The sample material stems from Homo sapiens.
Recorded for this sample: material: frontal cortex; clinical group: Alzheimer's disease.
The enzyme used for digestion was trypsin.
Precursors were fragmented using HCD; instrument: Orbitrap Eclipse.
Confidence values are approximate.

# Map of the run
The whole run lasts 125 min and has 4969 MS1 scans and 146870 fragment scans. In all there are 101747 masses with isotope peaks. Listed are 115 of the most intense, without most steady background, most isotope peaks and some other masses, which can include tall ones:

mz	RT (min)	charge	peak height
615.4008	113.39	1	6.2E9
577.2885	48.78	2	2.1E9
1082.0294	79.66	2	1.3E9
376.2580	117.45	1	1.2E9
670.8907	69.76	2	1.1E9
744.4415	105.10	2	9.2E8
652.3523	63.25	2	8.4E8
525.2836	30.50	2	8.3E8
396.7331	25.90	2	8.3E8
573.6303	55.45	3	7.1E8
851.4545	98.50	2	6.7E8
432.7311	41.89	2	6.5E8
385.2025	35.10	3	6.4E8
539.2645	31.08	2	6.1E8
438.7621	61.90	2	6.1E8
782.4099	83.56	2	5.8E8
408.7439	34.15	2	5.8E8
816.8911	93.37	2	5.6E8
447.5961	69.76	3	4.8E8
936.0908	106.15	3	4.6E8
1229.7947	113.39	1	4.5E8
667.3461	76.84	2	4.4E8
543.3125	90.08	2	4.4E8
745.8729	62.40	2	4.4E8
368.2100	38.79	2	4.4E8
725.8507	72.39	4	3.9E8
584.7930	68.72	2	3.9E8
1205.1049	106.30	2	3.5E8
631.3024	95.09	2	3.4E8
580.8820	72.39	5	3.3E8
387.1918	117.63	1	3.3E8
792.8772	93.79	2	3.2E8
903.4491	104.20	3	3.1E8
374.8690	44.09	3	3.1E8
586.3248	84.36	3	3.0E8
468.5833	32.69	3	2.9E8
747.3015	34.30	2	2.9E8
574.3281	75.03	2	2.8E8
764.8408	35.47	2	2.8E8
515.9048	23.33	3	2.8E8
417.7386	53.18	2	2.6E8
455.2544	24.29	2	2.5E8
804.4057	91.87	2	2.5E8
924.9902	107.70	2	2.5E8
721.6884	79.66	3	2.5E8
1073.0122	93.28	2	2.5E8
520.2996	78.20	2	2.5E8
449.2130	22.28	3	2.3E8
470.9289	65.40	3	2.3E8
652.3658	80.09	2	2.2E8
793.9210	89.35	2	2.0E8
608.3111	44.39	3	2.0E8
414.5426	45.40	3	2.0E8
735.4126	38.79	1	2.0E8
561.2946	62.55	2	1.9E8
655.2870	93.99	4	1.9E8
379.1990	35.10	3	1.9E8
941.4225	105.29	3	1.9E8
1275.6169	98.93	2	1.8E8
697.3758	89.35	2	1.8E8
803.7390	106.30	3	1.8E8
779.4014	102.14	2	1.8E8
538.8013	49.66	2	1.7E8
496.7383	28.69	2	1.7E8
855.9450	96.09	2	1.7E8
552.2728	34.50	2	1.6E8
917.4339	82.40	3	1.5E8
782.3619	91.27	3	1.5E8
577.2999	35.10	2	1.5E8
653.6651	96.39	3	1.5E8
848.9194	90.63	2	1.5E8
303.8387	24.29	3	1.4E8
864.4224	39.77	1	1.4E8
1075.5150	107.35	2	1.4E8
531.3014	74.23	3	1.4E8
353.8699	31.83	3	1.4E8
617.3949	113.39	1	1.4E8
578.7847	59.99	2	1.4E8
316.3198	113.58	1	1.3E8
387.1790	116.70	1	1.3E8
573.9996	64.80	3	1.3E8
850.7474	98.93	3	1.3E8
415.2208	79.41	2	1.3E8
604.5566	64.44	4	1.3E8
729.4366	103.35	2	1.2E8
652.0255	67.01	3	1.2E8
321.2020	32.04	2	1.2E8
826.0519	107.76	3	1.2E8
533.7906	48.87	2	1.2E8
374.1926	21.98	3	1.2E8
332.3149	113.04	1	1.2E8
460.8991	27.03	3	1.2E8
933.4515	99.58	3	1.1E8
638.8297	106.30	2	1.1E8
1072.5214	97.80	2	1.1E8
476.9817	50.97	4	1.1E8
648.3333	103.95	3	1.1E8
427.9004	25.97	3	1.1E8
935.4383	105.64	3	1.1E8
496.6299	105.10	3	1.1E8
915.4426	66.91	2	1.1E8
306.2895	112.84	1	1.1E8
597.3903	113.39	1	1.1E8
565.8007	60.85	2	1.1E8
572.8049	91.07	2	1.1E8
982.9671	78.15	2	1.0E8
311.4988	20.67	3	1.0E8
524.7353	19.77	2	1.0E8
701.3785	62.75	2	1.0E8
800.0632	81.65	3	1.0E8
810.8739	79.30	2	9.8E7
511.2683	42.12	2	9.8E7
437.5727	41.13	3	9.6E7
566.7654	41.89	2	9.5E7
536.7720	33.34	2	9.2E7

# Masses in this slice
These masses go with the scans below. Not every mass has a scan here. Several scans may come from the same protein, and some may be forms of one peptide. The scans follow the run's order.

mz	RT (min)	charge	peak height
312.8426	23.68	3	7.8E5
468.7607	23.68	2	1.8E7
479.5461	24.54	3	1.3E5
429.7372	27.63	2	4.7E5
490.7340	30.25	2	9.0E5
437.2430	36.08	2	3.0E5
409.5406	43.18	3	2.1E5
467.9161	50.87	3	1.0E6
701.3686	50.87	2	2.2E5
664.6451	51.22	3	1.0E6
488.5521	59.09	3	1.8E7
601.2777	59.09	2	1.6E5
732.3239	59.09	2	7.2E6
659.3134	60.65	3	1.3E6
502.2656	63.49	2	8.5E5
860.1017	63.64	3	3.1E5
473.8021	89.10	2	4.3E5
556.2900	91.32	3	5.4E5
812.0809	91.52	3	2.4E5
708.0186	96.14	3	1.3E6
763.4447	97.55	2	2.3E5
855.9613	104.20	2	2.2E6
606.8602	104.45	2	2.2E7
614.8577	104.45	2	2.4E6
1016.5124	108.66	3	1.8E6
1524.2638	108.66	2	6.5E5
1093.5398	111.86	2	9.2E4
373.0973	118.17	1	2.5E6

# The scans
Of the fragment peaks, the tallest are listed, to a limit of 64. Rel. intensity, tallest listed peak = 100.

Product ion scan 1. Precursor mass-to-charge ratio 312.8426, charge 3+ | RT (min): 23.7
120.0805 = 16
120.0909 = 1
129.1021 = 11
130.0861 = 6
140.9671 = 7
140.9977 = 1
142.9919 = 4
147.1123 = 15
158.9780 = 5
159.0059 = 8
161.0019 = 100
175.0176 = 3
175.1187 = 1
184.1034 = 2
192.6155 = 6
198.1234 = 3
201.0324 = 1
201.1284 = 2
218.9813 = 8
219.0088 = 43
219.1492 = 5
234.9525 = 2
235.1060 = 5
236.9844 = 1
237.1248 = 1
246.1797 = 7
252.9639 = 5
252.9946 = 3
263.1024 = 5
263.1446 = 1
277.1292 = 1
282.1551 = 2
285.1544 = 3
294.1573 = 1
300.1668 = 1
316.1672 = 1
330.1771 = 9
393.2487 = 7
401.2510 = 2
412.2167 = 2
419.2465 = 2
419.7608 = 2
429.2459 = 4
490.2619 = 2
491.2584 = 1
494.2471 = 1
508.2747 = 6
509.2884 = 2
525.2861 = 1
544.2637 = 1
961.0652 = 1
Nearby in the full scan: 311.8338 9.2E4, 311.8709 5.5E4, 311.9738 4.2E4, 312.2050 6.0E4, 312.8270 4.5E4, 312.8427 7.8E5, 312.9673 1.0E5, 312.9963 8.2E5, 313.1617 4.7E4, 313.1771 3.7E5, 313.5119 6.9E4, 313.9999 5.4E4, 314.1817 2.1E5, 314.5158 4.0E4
Assigned peaks: 147.1123 y1, 246.1797 y2, 393.2487 y3, 508.2747 y4, 330.1771 b3, 429.2459 b4, 544.2637 b5, 129.1021 y1-H2O, 130.0861 y1-NH3, 490.2619 y4-H2O, 198.1234 b2-H2O, 412.2167 b4-NH3, 401.2510 a4, 120.0805 Imm-F
Proposed sequence: KSNVDFVK
ID confidence: 0.99
Other possibilities: -
Protein: Heat shock 70 kDa protein 12A (HSPA12A, O43301)

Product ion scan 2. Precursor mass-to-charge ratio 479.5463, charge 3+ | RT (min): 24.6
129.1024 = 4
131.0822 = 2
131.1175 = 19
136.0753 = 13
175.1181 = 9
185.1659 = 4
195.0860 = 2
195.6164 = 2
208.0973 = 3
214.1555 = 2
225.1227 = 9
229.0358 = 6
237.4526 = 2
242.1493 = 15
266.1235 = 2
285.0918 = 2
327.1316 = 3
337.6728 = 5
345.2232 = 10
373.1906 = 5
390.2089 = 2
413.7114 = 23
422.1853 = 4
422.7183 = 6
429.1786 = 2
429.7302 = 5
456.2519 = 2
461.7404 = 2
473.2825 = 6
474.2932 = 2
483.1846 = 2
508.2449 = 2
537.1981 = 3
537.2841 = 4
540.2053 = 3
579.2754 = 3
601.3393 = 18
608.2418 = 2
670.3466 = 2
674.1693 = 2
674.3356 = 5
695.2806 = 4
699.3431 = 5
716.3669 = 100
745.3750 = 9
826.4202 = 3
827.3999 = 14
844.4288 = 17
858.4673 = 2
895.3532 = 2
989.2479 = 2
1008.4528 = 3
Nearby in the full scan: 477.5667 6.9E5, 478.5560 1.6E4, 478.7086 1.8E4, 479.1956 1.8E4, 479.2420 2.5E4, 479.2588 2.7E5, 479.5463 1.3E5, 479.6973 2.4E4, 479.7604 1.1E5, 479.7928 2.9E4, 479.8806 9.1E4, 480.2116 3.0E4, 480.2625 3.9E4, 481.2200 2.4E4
Assigned peaks: 175.1181 y1, 422.1853 y3, 537.1981 y4, 608.2418 y5, 695.2806 y6, 895.3532 y8, 1008.4528 y9, 136.0753 Imm-Y
Proposed sequence: YAGHLEASADC(+57.02)SR
ID confidence: 0.90
Other possibilities: -
Protein: Intraflagellar transport protein 140 homolog (IFT140, Q96RY7)

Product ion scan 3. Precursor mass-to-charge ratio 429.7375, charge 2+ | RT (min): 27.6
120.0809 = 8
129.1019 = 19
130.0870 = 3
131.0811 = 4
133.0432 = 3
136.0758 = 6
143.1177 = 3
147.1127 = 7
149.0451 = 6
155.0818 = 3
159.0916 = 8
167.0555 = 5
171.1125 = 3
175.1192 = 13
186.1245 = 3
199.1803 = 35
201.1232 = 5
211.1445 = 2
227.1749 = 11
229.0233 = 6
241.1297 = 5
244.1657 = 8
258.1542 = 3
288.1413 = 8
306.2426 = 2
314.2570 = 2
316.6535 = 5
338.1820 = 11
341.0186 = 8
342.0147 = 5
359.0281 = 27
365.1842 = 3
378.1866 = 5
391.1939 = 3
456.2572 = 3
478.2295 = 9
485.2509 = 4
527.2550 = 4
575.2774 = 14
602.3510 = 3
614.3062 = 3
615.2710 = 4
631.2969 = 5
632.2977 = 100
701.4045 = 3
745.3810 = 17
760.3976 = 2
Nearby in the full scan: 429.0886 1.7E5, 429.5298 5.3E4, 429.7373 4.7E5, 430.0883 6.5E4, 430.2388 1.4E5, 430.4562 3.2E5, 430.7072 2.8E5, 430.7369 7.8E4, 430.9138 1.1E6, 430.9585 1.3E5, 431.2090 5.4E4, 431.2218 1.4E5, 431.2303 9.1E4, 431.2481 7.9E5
Assigned peaks: 175.1192 y1, 391.1939 y3, 478.2295 y4, 575.2774 y5, 288.1413 y5++, 632.2977 y6, 316.6535 y6++, 745.3810 y7, 227.1749 b2, 615.2710 y6-NH3, 199.1803 a2, 143.1177 int LG-CO, 155.0818 int GP, 171.1125 int LG
Proposed sequence: LLGPSSER
ID confidence: 0.99
Other possibilities: -
Protein: Intersectin-2 (ITSN2, Q9NZM3)

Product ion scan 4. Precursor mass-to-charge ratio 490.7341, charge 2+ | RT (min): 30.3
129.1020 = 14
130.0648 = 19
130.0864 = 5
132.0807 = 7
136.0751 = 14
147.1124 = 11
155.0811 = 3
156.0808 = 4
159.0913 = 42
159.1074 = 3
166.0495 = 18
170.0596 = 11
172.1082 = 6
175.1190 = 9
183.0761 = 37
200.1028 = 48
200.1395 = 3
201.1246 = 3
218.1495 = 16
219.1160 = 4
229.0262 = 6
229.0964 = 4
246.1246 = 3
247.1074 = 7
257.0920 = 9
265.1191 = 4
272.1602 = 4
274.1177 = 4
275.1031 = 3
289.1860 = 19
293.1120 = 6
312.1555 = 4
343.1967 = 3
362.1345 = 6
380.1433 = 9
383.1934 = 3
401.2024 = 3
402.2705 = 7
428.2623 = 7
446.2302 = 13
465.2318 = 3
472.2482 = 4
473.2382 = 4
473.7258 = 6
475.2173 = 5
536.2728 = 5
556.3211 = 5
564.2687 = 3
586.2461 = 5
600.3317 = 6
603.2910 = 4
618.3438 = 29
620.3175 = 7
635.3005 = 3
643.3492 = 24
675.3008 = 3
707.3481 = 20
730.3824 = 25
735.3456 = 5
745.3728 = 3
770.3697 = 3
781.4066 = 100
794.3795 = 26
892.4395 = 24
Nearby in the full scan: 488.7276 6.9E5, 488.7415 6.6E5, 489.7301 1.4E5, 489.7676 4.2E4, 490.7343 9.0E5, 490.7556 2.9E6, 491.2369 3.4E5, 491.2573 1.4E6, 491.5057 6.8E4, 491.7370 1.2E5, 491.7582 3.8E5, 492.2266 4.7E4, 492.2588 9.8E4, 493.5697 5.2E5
Assigned peaks: 175.1190 y1, 620.3175 y5, 707.3481 y6, 794.3795 y7, 274.1177 b2, 428.2623 y4-CH4SO, 556.3211 y5-CH4SO, 603.2910 y5-NH3, 643.3492 y6-CH4SO, 730.3824 y7-CH4SO, 246.1246 a2, 159.0913 Imm-W
Proposed sequence: WSSQGM(+15.99)LR
ID confidence: 0.99
Other possibilities: -
Protein: Heat shock 70 kDa protein 12A (HSPA12A, O43301) (or a close relative)
Further peaks fit a co-eluting peptide: AQYESLAAK [z=2] - 147.1124 y1, 200.1028 b2, 218.1495 y2, 289.1860 y3, 402.2705 y4, 618.3438 y6, 781.4066 y7

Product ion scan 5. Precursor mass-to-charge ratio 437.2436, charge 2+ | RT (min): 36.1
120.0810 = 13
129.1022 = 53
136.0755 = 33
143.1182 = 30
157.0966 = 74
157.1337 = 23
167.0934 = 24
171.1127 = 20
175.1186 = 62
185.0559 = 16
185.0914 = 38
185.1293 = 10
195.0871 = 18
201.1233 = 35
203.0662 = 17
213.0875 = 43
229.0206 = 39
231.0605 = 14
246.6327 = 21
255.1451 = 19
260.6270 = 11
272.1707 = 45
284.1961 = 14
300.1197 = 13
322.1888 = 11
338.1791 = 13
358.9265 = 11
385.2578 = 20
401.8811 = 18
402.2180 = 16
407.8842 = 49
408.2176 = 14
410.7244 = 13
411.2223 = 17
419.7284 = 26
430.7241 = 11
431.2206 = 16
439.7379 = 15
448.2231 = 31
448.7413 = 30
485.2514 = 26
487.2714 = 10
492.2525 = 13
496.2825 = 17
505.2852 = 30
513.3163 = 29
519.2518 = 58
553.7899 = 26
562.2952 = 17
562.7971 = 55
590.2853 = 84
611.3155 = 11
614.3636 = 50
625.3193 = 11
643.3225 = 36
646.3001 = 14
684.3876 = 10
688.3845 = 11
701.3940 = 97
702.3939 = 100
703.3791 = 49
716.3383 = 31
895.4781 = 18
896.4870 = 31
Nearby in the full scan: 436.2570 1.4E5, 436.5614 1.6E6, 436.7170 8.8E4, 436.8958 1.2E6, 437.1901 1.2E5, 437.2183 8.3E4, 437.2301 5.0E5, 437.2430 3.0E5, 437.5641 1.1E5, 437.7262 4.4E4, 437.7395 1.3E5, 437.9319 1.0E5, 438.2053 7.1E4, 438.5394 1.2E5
Assigned peaks: 175.1186 y1, 519.2518 y5, 590.2853 y6, 703.3791 y7, 171.1127 b2, 284.1961 b3, 143.1182 a2
Proposed sequence: GLLAAGTDR
ID confidence: 0.99
Other possibilities: -
Protein: Intraflagellar transport protein 140 homolog (IFT140, Q96RY7)
Further peaks fit a co-eluting peptide: SPDLGHSTQIPR [z=3] - 185.0914 b2, 272.1707 y2, 300.1197 b3, 385.2578 y3, 513.3163 y4, 614.3636 y5, 701.3940 y6, 895.4781 y8

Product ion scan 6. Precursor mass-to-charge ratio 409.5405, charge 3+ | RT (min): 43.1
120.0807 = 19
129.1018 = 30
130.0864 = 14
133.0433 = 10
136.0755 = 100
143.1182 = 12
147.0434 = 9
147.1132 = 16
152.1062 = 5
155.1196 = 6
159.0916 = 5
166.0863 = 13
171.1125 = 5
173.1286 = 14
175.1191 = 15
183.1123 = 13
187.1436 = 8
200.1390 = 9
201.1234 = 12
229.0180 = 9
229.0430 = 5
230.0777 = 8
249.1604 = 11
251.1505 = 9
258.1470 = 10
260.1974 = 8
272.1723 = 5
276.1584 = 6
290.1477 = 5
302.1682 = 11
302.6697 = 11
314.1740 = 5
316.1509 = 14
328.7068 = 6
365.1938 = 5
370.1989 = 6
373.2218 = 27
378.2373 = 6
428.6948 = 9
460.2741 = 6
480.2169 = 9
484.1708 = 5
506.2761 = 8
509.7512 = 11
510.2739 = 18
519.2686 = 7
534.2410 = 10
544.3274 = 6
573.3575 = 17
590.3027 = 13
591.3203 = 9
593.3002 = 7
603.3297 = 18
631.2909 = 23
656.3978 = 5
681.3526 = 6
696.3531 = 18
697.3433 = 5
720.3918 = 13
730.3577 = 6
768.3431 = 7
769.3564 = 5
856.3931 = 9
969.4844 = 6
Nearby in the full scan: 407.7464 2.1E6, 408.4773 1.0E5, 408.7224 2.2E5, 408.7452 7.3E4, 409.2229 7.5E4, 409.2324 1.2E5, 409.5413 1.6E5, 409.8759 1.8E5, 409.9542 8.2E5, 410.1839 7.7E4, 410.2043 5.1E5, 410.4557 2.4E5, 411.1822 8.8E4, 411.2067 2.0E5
Assigned peaks: 175.1191 y1, 373.2218 y3, 510.2739 y4, 696.3531 y5, 856.3931 y6, 428.6948 y6++, 969.4844 y7, 171.1125 b2, 258.1470 b3, 143.1182 a2, 133.0433 Imm-C(cam), 159.0916 Imm-W
Proposed sequence: VASLC(+57.02)WHPTR
ID confidence: 0.99
Other possibilities: -
Protein: Intraflagellar transport protein 140 homolog (IFT140, Q96RY7)

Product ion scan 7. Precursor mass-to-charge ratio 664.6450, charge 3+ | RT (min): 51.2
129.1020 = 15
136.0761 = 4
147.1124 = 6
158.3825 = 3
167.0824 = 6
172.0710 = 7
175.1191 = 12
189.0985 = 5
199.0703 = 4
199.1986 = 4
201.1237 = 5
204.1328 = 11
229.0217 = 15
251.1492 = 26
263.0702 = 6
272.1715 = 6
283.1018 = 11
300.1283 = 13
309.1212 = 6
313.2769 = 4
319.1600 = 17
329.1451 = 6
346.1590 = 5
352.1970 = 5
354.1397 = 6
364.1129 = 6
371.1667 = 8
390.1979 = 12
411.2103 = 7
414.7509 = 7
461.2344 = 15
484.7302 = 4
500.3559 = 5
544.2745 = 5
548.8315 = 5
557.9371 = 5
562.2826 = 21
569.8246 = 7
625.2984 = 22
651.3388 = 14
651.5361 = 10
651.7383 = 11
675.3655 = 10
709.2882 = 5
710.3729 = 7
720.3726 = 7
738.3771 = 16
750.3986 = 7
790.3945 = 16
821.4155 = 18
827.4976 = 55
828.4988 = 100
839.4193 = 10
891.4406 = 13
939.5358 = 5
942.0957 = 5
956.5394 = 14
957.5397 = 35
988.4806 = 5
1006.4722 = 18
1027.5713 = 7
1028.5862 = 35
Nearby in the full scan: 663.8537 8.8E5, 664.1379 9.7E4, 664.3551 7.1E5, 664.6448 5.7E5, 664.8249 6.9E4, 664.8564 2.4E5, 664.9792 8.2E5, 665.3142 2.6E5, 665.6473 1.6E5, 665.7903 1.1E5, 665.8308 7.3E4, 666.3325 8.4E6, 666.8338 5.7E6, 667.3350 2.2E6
Assigned peaks: 147.1124 y1, 204.1328 y2, 319.1600 y3, 390.1979 y4, 461.2344 y5, 562.2826 y6, 675.3655 y7, 790.3945 y8, 891.4406 y9, 1006.4722 y10, 251.1492 b2, 352.1970 b3, 625.2984 b6, 738.3771 b7, 839.4193 b8, 129.1020 y1-H2O, 544.2745 y6-H2O, 720.3726 b7-H2O, 821.4155 b8-H2O, 411.2103 b8-H2O++, 484.7302 b9-H2O++
Proposed sequence: LHTTGDLTM(+15.99)DTDLTAAN(+0.98)GK
ID confidence: 0.98
Other possibilities: -
Protein: Heat shock 70 kDa protein 12A (HSPA12A, O43301)

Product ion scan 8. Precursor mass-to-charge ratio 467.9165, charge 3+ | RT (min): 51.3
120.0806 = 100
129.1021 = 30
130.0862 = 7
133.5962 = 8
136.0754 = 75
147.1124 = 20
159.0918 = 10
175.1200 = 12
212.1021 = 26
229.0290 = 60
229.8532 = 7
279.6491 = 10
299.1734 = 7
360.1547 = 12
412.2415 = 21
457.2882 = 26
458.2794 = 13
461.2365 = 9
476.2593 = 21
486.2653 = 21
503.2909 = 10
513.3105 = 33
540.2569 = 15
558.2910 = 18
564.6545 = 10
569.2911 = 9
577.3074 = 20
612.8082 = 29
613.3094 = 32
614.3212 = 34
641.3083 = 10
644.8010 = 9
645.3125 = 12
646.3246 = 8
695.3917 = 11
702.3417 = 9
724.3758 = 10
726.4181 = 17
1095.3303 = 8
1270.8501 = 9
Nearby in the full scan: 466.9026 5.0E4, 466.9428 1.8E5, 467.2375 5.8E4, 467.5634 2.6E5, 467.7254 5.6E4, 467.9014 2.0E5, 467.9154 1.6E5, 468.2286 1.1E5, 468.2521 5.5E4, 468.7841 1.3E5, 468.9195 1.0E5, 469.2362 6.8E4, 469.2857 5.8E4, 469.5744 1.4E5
Assigned peaks: 147.1124 y1, 461.2365 y5, 558.2910 y6, 279.6491 y6++, 645.3125 y7, 702.3417 y8, 129.1021 y1-H2O, 130.0862 y1-NH3, 360.1547 int PDF, 120.0806 Imm-F
Proposed sequence: KVPDFLGSPGAEGK
ID confidence: 0.90
Other possibilities: -
Protein: Intraflagellar transport protein 140 homolog (IFT140, Q96RY7)

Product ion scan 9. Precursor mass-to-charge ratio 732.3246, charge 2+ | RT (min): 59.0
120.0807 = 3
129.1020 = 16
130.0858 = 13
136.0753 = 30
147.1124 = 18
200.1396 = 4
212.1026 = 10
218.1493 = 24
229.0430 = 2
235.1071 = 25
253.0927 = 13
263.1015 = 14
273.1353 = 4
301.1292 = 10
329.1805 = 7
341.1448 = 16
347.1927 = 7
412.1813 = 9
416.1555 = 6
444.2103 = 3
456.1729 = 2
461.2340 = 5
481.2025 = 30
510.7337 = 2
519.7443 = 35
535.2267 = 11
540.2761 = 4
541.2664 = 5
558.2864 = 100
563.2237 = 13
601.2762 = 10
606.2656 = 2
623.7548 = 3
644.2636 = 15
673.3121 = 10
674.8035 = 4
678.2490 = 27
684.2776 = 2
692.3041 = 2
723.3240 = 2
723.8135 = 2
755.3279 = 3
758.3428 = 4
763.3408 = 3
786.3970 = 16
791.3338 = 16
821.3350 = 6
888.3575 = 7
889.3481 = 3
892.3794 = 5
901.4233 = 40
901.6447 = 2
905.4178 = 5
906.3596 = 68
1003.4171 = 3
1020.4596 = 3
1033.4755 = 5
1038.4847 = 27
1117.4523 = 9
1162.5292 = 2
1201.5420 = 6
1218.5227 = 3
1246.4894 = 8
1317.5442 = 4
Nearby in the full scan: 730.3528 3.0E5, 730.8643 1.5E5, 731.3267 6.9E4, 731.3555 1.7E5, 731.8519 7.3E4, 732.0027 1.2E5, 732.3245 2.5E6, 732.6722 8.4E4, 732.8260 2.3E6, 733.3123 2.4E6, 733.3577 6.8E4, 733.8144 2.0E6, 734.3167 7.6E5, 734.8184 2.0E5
Assigned peaks: 147.1124 y1, 218.1493 y2, 347.1927 y3, 461.2340 y4, 558.2864 y5, 673.3121 y6, 786.3970 y7, 901.4233 y8, 1038.4847 y9, 519.7443 y9++, 1201.5420 y10, 601.2762 y10++, 674.8035 y11++, 263.1015 b2, 563.2237 b4, 678.2490 b5, 791.3338 b6, 906.3596 b7, 1003.4171 b8, 1117.4523 b9, 1246.4894 b10, 623.7548 b10++, 1317.5442 b11, 129.1020 y1-H2O, 130.0858 y1-NH3, 200.1396 y2-H2O, 329.1805 y3-H2O, 444.2103 y4-NH3, 540.2761 y5-H2O, 888.3575 b7-H2O, 235.1071 a2, 535.2267 a4, 763.3408 a6, 723.3240 prec-H2O++, 723.8135 prec-NH3++, 212.1026 int PN, 253.0927 int HD, 273.1353 int YH-CO, 301.1292 int YH, 341.1448 int PNE, 412.1813 int PNEA, 416.1555 int YHD, 456.1729 int DPNE, 481.2025 int HDLD, 120.0807 Imm-F, 136.0753 Imm-Y
Proposed sequence: DFYHDLDPNEAK
ID confidence: 0.99
Other possibilities: -
Protein: Heat shock 70 kDa protein 12A (HSPA12A, O43301)

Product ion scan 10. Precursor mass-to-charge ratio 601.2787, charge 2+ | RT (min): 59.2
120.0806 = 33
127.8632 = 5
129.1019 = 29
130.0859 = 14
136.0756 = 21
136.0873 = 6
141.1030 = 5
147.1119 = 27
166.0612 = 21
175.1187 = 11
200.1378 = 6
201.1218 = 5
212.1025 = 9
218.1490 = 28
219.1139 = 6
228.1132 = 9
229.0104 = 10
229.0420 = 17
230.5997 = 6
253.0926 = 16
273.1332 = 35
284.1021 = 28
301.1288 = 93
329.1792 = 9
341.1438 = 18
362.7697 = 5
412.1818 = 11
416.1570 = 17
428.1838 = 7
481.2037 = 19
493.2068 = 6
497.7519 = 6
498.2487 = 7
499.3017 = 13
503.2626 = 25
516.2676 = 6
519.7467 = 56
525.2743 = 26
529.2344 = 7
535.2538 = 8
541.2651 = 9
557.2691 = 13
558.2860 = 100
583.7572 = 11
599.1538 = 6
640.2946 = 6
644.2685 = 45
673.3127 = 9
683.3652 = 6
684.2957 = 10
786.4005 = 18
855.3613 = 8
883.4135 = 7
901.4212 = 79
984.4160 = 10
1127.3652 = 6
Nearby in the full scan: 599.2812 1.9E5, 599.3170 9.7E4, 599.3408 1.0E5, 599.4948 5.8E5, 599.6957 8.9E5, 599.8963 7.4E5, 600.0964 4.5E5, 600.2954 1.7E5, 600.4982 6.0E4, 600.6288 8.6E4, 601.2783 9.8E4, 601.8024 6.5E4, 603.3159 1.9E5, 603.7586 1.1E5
Compared with scan 9, the neutral mass is about 262.09 Da lighter. The two peak together, so the shorter may have broken off the longer in the ion source. Shared peaks include that scan's y1, y2, y5, y6, y7, y8 and y9++. Moved by the same mass: that scan's b4 to 301.1288 (b2 here), b5 to 416.1570 (b3 here), b6 to 529.2344 (b4 here), b7 to 644.2685 (b5 here), b9 to 855.3613 (b7 here).
Assigned peaks: 147.1119 y1, 218.1490 y2, 558.2860 y5, 673.3127 y6, 786.4005 y7, 901.4212 y8, 519.7467 y9++, 301.1288 b2, 416.1570 b3, 529.2344 b4, 644.2685 b5, 855.3613 b7, 428.1838 b7++, 984.4160 b8, 129.1019 y1-H2O, 130.0859 y1-NH3, 200.1378 y2-H2O, 201.1218 y2-NH3, 329.1792 y3-H2O, 541.2651 y5-NH3, 883.4135 y8-H2O, 273.1332 a2, 212.1025 int PN, 253.0926 int HD, 341.1438 int PNE, 412.1818 int PNEA, 481.2037 int HDLD, 136.0756 Imm-Y
Proposed sequence: YHDLDPNEAK
ID confidence: 0.99
Other possibilities: -
Protein: Heat shock 70 kDa protein 12A (HSPA12A, O43301)

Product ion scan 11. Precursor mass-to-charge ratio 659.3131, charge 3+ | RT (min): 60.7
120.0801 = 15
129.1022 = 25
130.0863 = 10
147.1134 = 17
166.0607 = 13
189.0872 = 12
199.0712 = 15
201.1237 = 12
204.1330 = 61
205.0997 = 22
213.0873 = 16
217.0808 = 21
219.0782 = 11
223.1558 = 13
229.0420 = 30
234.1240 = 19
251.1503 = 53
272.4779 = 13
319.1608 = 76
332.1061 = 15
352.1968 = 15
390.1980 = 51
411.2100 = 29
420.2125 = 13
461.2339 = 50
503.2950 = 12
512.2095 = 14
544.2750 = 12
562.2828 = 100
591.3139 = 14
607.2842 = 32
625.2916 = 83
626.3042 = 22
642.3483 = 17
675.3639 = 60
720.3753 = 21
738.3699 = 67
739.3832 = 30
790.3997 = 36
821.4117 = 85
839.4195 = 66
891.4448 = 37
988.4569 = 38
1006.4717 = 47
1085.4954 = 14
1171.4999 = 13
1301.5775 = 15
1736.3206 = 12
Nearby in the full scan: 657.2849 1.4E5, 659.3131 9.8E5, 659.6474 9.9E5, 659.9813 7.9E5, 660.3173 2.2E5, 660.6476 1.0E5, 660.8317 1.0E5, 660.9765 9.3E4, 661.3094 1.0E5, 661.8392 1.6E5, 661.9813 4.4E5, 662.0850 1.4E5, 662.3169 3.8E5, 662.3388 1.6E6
Compared with scan 7, this peptide measures about 16.00 Da lighter. Recurring here: scan 7's y3, y4, y5, y6, y7, y8, y9 and y10.
Assigned peaks: 147.1134 y1, 204.1330 y2, 319.1608 y3, 390.1980 y4, 461.2339 y5, 562.2828 y6, 675.3639 y7, 790.3997 y8, 891.4448 y9, 1006.4717 y10, 251.1503 b2, 352.1968 b3, 625.2916 b6, 738.3699 b7, 839.4195 b8, 420.2125 b8++, 1085.4954 b10, 1301.5775 b12, 129.1022 y1-H2O, 130.0863 y1-NH3, 544.2750 y6-H2O, 988.4569 y10-H2O, 607.2842 b6-H2O, 720.3753 b7-H2O, 821.4117 b8-H2O, 411.2100 b8-H2O++, 223.1558 a2, 189.0872 int DT-CO, 199.0712 int DT-H2O, 217.0808 int DT, 332.1061 int DTD
Proposed sequence: LHTTGDLTMDTDLTAAN(+0.98)GK
ID confidence: 0.99
Other possibilities: -
Protein: Heat shock 70 kDa protein 12A (HSPA12A, O43301)

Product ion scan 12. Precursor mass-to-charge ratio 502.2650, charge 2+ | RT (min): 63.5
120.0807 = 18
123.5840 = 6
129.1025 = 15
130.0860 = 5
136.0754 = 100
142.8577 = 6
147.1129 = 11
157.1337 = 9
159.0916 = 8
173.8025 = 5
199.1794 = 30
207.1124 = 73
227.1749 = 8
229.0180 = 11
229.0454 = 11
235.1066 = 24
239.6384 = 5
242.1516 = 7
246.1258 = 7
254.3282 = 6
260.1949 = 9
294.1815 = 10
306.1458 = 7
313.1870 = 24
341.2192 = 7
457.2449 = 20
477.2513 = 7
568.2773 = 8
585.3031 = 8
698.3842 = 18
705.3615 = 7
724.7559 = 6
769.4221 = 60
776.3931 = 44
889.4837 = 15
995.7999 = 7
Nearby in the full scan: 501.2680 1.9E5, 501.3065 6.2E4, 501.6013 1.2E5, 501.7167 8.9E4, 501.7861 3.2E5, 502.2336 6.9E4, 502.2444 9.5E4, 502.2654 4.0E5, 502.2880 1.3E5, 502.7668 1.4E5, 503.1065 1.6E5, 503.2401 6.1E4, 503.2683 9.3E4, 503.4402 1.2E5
Assigned peaks: 147.1129 y1, 294.1815 y2, 457.2449 y3, 585.3031 y4, 698.3842 y5, 769.4221 y6, 235.1066 b2, 306.1458 b3, 129.1025 y1-H2O, 130.0860 y1-NH3, 568.2773 y4-NH3, 207.1124 a2, 242.1516 int LQ, 313.1870 int ALQ, 120.0807 Imm-F, 136.0754 Imm-Y
Proposed sequence: AYALQYFK
ID confidence: 0.99
Other possibilities: -
Protein: Heat shock 70 kDa protein 12A (HSPA12A, O43301)

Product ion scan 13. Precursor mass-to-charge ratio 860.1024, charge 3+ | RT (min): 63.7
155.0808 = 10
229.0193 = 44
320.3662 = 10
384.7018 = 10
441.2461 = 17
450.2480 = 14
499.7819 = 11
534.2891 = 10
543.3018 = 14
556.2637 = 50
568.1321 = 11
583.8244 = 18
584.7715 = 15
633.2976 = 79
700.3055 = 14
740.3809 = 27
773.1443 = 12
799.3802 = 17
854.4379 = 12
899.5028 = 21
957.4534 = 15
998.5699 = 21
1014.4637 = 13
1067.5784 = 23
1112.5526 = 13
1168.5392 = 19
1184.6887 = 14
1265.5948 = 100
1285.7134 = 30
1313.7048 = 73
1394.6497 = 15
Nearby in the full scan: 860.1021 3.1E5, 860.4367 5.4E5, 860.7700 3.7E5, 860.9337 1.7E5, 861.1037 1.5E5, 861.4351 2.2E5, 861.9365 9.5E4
Assigned peaks: 700.3055 y5, 799.3802 y6, 957.4534 y8, 1014.4637 y9, 556.2637 y10++, 1168.5392 y11, 584.7715 y11++, 1265.5948 y12, 633.2976 y12++, 1394.6497 y13, 899.5028 b9, 450.2480 b9++, 998.5699 b10, 499.7819 b10++, 543.3018 b11++, 1313.7048 b13, 384.7018 b8-H2O++, 441.2461 b9-H2O++, 1067.5784 b11-H2O, 534.2891 b11-H2O++, 583.8244 b12-H2O++, 1112.5526 b23-NH3++, 1285.7134 a13, 854.4379 prec-NH3+++, 155.0808 int PG
Proposed sequence: LRPGTSSSLVSVEPGPGGTVTTC(+57.02)YR
ID confidence: 0.90
Other possibilities: -
Protein: Kinesin-like protein KIFC2 (KIFC2, Q96AC6)

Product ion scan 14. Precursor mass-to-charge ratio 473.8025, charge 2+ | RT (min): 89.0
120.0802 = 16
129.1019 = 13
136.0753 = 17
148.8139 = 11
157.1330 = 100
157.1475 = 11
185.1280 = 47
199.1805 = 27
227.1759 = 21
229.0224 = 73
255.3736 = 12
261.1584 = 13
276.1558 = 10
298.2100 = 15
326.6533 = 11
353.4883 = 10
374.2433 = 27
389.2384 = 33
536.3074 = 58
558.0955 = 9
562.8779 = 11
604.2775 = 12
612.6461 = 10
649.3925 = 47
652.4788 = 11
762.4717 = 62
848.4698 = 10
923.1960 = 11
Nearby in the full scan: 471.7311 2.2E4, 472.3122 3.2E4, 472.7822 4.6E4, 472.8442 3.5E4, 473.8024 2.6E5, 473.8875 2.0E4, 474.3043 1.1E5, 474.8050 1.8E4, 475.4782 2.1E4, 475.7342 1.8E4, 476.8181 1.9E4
Assigned peaks: 276.1558 y2, 389.2384 y3, 536.3074 y4, 649.3925 y5, 762.4717 y6, 185.1280 b2, 298.2100 b3, 129.1019 y1-H2O, 157.1330 a2, 199.1805 int LL-CO, 227.1759 int LL, 261.1584 int IF, 374.2433 int LIF, 120.0802 Imm-F
Proposed sequence: ALLIFLEK
ID confidence: 0.99
Other possibilities: -
Protein: Chaperone Ric-8A (RIC8A, Q9NPQ8)

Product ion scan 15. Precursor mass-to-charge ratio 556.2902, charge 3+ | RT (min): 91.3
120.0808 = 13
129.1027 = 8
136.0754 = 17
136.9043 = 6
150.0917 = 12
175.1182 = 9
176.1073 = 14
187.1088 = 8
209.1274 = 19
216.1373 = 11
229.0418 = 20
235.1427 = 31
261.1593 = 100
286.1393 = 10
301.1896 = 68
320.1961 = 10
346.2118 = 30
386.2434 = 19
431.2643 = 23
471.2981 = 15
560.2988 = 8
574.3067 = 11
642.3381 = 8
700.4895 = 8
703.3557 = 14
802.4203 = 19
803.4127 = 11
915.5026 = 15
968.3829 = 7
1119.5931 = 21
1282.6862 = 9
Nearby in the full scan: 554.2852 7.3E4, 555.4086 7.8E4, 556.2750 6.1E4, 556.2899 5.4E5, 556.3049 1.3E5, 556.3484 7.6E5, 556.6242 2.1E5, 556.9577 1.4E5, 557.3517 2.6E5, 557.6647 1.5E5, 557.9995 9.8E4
Assigned peaks: 175.1182 y1, 574.3067 y4, 703.3557 y5, 802.4203 y6, 915.5026 y7, 1119.5931 y9, 560.2988 y9++, 286.1393 b3, 120.0808 Imm-F, 136.0754 Imm-Y
Proposed sequence: IGDVYGFLVEHYVR
ID confidence: 0.99
Other possibilities: -
Protein: Intraflagellar transport protein 140 homolog (IFT140, Q96RY7)

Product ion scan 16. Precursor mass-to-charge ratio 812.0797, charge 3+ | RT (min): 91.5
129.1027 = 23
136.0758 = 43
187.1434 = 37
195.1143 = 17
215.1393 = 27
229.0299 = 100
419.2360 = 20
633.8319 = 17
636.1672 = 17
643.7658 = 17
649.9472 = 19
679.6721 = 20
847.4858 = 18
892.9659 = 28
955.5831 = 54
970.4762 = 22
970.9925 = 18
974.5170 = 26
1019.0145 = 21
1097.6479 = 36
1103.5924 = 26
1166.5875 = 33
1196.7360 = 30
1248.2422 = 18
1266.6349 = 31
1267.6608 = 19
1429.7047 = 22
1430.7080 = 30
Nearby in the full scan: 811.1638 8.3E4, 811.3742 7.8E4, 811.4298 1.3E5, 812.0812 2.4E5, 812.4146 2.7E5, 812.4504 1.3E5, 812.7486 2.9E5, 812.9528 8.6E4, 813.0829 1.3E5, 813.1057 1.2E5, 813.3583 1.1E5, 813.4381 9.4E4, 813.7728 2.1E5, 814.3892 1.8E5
Assigned peaks: 419.2360 y3, 1103.5924 y9, 1266.6349 y10, 633.8319 y10++, 1429.7047 y11, 215.1393 b2, 187.1434 a2, 136.0758 Imm-Y, 1430.7080 y11 M+1
Proposed sequence: LTDTGYLQLYYEQGLEKPFR
ID confidence: 0.90
Other possibilities: -
Protein: Stonin-2 (STON2, Q8WXE9)

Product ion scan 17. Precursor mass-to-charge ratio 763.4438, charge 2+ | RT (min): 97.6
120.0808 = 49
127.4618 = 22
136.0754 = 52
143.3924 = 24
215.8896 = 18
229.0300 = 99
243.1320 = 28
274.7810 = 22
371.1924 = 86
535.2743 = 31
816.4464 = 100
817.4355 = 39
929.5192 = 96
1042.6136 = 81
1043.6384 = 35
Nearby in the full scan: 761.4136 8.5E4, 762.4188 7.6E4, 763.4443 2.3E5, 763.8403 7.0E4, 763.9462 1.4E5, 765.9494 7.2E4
Assigned peaks: 816.4464 y7, 1042.6136 y9, 243.1320 b2, 371.1924 b3
Proposed sequence: LEQLILGQLEELK
ID confidence: 0.90
Other possibilities: -
Protein: Kinesin-like protein KIFC2 (KIFC2, Q96AC6)

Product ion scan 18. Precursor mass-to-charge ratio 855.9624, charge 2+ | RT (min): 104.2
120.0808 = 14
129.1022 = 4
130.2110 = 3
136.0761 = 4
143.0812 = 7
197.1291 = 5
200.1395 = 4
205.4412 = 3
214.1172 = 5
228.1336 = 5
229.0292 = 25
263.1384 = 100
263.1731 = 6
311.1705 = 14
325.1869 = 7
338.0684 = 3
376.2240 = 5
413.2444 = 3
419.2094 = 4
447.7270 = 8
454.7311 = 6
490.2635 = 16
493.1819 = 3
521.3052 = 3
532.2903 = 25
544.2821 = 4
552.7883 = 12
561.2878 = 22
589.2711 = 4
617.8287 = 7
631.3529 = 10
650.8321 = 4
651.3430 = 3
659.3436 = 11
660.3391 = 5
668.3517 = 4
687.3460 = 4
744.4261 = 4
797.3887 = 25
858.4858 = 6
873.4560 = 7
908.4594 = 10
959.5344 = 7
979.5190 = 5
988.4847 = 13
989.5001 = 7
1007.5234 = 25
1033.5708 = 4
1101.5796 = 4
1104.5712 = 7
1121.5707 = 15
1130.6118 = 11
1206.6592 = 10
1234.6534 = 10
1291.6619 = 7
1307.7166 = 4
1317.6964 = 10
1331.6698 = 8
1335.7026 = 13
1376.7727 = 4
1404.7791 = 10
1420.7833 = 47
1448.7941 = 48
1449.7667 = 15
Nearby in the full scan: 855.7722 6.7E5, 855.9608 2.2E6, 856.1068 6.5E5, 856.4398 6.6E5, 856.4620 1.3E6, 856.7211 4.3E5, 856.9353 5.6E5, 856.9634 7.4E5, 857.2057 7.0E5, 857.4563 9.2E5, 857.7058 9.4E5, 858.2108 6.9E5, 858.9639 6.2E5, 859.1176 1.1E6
Assigned peaks: 263.1384 y2, 376.2240 y3, 143.0812 b2, 214.1172 b3, 311.1705 b4, 797.3887 b8, 447.7270 b9++, 1007.5234 b10, 1121.5707 b11, 561.2878 b11++, 1234.6534 b12, 617.8287 b12++, 1335.7026 b13, 668.3517 b13++, 1448.7941 b14, 1317.6964 b13-H2O, 659.3436 b13-H2O++, 1206.6592 a12, 1420.7833 a14, 200.1395 int LN-CO, 228.1336 int LN, 325.1869 int NPL, 120.0808 Imm-F
Proposed sequence: AAAPDRTNPLNITLPF
ID confidence: 0.99
Other possibilities: -
Protein: Heat shock 70 kDa protein 12A (HSPA12A, O43301)

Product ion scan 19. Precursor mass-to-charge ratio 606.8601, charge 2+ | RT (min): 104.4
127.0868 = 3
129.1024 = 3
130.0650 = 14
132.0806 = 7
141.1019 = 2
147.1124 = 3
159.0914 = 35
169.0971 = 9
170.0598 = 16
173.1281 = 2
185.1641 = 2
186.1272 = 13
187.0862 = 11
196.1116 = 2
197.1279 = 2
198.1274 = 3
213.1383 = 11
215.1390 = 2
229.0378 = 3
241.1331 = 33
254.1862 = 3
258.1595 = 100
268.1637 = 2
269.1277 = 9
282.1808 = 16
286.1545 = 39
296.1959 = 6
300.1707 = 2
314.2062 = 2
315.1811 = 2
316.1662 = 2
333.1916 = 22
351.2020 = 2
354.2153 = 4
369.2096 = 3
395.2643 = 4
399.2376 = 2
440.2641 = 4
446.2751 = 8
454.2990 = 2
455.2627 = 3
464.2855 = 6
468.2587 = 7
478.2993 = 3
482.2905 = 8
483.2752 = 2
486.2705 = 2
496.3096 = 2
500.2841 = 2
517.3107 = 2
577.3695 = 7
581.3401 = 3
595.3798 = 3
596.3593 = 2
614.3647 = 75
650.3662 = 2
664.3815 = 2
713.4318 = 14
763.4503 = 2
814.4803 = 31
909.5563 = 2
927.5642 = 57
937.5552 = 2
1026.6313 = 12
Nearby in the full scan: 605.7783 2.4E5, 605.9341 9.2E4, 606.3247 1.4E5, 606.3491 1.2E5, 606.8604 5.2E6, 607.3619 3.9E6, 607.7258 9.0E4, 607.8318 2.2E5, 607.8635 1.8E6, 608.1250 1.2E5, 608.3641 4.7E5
Assigned peaks: 147.1124 y1, 333.1916 y2, 446.2751 y3, 517.3107 y4, 614.3647 y5, 713.4318 y6, 814.4803 y7, 927.5642 y8, 464.2855 y8++, 1026.6313 y9, 286.1545 b2, 399.2376 b3, 500.2841 b4, 129.1024 y1-H2O, 315.1811 y2-H2O, 316.1662 y2-NH3, 909.5563 y8-H2O, 581.3401 b5-H2O, 258.1595 a2, 141.1019 int PA-CO, 169.0971 int PA, 197.1279 int VP, 215.1390 int IT, 268.1637 int VPA, 282.1808 int PAI, 296.1959 int VIT-H2O, 300.1707 int IW, 314.2062 int VIT, 369.2096 int TVPA, 468.2587 int PAIW, 159.0914 Imm-W
Proposed sequence: WVITVPAIWK
ID confidence: 0.50
Other possibilities: WVLTVPAIWK, probability 0.50
The sequence fits with Ile and with Leu.
Protein: Heat shock 70 kDa protein 12A (HSPA12A, O43301) (or a close relative)

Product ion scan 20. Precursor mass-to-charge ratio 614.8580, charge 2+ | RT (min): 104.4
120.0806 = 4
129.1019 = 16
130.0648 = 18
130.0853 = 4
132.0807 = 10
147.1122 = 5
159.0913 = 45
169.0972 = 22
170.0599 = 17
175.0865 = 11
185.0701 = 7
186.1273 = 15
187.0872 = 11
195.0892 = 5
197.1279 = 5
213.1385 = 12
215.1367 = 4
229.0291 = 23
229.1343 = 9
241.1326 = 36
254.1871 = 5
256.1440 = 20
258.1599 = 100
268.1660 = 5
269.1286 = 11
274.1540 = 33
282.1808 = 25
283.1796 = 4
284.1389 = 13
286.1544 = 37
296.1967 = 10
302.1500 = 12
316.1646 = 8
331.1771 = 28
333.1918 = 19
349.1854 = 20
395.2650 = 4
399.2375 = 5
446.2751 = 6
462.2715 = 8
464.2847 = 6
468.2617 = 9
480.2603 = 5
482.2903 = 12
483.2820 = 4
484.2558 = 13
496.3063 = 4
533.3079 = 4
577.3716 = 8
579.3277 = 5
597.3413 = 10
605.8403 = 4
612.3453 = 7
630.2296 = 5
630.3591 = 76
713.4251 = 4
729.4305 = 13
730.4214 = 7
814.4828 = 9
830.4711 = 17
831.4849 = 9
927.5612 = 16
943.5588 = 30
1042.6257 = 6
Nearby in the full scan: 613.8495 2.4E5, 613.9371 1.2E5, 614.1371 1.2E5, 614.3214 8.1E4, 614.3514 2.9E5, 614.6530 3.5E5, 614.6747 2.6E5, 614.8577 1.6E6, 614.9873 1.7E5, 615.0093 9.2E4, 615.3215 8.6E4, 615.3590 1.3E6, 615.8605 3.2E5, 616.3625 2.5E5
Assigned peaks: 147.1122 y1, 349.1854 y2, 462.2715 y3, 533.3079 y4, 630.3591 y5, 729.4305 y6, 830.4711 y7, 943.5588 y8, 1042.6257 y9, 286.1544 b2, 399.2375 b3, 129.1019 y1-H2O, 130.0853 y1-NH3, 331.1771 y2-H2O, 258.1599 a2, 268.1660 int VPA, 282.1808 int PAI, 484.2558 int PAIW(+15.99), 159.0913 Imm-W
Proposed sequence: WVITVPAIW(+15.99)K
ID confidence: 0.55
Other possibilities: WVITVP(+15.99)AIWK, probability 0.10; WVLTVPAIW(+15.99)K, probability 0.05; anything else, probability 0.30
Protein: Heat shock 70 kDa protein 12A (HSPA12A, O43301) (or a close relative), if the peptide is right

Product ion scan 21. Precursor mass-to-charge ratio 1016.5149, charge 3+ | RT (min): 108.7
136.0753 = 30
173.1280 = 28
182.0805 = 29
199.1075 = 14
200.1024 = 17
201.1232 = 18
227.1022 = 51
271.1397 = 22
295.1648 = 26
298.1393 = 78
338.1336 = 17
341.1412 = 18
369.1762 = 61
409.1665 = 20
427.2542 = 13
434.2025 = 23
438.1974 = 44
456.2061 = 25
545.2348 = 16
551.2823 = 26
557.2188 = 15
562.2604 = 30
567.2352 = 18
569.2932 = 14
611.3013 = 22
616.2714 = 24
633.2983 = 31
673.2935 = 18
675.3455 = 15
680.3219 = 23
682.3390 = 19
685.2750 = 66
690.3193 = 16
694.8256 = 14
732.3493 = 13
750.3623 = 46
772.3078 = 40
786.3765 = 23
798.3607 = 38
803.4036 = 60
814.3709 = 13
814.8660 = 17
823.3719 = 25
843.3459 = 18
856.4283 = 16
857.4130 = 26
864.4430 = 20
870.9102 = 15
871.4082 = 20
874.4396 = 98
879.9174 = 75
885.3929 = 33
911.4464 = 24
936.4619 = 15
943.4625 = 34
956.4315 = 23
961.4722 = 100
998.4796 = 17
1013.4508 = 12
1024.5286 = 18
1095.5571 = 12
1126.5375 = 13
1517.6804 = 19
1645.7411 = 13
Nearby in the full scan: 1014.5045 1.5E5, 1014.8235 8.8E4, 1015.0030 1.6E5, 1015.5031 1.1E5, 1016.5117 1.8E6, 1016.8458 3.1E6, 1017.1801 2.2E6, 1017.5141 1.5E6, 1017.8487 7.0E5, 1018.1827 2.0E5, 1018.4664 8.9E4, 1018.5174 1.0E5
Assigned peaks: 182.0805 y1, 295.1648 y2, 750.3623 y7, 200.1024 b2, 271.1397 b3, 434.2025 b4, 562.2604 b5, 633.2983 b6, 690.3193 b7, 803.4036 b8, 874.4396 b9, 961.4722 b10, 1517.6804 b15, 1645.7411 b16, 732.3493 y7-H2O, 545.2348 b5-NH3, 616.2714 b6-NH3, 673.2935 b7-NH3, 786.3765 b8-NH3, 856.4283 b9-H2O, 857.4130 b9-NH3, 943.4625 b10-H2O, 173.1280 int SI-CO, 199.1075 int PE-CO, 201.1232 int SI, 227.1022 int PE, 298.1393 int PEA, 369.1762 int PEAA, 427.2542 int IALE, 456.2061 int PEAAS, 557.2188 int PENSE, 569.2932 int PEAASI, 685.2750 int PENSEQ, 136.0753 Imm-Y
Proposed sequence: QAAYQAGLASPENSEQLIIALEPEAASIY
ID confidence: 0.99
Other possibilities: -
Protein: Heat shock 70 kDa protein 12A (HSPA12A, O43301)

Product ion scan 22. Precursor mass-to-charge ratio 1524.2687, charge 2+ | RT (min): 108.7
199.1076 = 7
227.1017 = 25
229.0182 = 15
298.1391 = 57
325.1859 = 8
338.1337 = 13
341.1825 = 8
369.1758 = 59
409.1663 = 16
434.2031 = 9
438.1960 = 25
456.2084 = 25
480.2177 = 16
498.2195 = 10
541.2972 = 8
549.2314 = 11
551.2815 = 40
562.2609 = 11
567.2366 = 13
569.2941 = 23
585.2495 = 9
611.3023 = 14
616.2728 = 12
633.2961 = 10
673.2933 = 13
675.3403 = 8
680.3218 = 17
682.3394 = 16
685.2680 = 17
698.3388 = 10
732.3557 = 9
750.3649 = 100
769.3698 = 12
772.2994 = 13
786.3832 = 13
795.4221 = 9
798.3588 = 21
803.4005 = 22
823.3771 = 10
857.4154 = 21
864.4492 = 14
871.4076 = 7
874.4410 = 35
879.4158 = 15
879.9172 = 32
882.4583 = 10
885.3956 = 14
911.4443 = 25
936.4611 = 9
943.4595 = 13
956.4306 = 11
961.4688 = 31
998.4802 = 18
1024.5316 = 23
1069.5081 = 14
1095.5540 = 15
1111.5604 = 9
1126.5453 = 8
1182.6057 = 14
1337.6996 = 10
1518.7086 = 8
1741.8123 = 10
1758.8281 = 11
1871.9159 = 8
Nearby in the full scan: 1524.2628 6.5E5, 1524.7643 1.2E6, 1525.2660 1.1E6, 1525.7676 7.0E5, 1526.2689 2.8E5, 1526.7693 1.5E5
The same neutral mass as scan 21, in a different charge state and at about the same time. The peaks in common include that scan's b4, b5, b6, b8, b9, b10 and y7.
Assigned peaks: 750.3649 y7, 879.4158 y8, 434.2031 b4, 562.2609 b5, 633.2961 b6, 803.4005 b8, 874.4410 b9, 961.4688 b10, 1758.8281 b17, 1871.9159 b18, 732.3557 y7-H2O, 616.2728 b6-NH3, 673.2933 b7-NH3, 786.3832 b8-NH3, 857.4154 b9-NH3, 943.4595 b10-H2O, 1741.8123 b17-NH3, 298.1391 int PEA, 369.1758 int PEAA, 456.2084 int PEAAS, 569.2941 int PEAASI
Proposed sequence: QAAYQAGLASPENSEQLIIALEPEAASIY
ID confidence: 0.90
Other possibilities: -
Protein: Heat shock 70 kDa protein 12A (HSPA12A, O43301)

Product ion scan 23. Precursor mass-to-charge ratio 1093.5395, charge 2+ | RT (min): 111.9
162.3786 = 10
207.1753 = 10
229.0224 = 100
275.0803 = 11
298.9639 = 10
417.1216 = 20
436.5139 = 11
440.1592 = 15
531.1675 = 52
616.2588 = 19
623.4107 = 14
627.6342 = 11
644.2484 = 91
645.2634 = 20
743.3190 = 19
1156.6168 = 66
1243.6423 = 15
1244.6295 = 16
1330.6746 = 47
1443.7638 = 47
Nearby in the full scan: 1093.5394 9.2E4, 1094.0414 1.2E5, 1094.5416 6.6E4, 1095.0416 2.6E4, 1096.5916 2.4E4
Assigned peaks: 1156.6168 y11, 1243.6423 y12, 1330.6746 y13, 1443.7638 y14, 417.1216 b3, 531.1675 b4, 644.2484 b5, 743.3190 b6, 616.2588 a5, 275.0803 int C(+57.02)N
Proposed sequence: C(+39.99)LC(+57.02)NLVLSSPVAQMLAAEAR
ID confidence: 0.40
Other possibilities: anything else, probability 0.60
Protein: Chaperone Ric-8A (RIC8A, Q9NPQ8), if the peptide is right

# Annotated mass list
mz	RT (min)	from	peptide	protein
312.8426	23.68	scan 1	KSNVDFVK	HSPA12A
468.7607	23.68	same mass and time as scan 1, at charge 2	KSNVDFVK	HSPA12A
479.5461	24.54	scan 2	YAGHLEASADC(+57.02)SR	IFT140
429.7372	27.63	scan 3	LLGPSSER	ITSN2
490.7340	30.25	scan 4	WSSQGM(+15.99)LR	HSPA12A (or a close relative)
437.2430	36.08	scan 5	GLLAAGTDR	IFT140
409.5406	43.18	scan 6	VASLC(+57.02)WHPTR	IFT140
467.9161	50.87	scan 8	KVPDFLGSPGAEGK	IFT140
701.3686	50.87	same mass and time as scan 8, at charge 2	KVPDFLGSPGAEGK	IFT140
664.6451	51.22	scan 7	LHTTGDLTM(+15.99)DTDLTAAN(+0.98)GK	HSPA12A
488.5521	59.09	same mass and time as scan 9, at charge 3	DFYHDLDPNEAK	HSPA12A
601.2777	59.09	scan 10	YHDLDPNEAK	HSPA12A
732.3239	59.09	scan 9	DFYHDLDPNEAK	HSPA12A
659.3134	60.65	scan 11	LHTTGDLTMDTDLTAAN(+0.98)GK	HSPA12A
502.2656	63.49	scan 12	AYALQYFK	HSPA12A
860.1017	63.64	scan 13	LRPGTSSSLVSVEPGPGGTVTTC(+57.02)YR	KIFC2
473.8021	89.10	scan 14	ALLIFLEK	RIC8A
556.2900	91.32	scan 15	IGDVYGFLVEHYVR	IFT140
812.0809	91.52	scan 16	LTDTGYLQLYYEQGLEKPFR	STON2
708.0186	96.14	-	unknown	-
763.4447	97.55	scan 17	LEQLILGQLEELK	KIFC2
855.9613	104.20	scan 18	AAAPDRTNPLNITLPF	HSPA12A
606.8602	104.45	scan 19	WVITVPAIWK (I or L uncertain)	HSPA12A (or a close relative)
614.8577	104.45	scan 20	WVITVPAIW(+15.99)K (uncertain)	HSPA12A (or a close relative), if the peptide is right
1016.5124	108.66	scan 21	QAAYQAGLASPENSEQLIIALEPEAASIY	HSPA12A
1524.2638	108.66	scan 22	QAAYQAGLASPENSEQLIIALEPEAASIY	HSPA12A
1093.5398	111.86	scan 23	C(+39.99)LC(+57.02)NLVLSSPVAQMLAAEAR (only a guess)	RIC8A, if the peptide is right
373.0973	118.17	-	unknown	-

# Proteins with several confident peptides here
- Scans 1, 4, 7, 9, 10, 11, 12, 18, 19, 21 and 22: 9 peptides of Heat shock 70 kDa protein 12A (HSPA12A, O43301). These scans cover residues 120-131, 143-161, 170-177, 199-208, 217-245, 392-407 and 427-442 of its 675 residues. 2 of the peptides could also come from a close relative. Scan 20 may belong here too.
- Scans 2, 5, 6, 8 and 15: 5 peptides of Intraflagellar transport protein 140 homolog (IFT140, Q96RY7). These scans cover residues 64-73, 337-345, 353-366, 907-919 and 1375-1388 of its 1462 residues.
- Scans 13 and 17: 2 peptides of Kinesin-like protein KIFC2 (KIFC2, Q96AC6). These scans cover residues 198-210 and 416-440 of its 838 residues.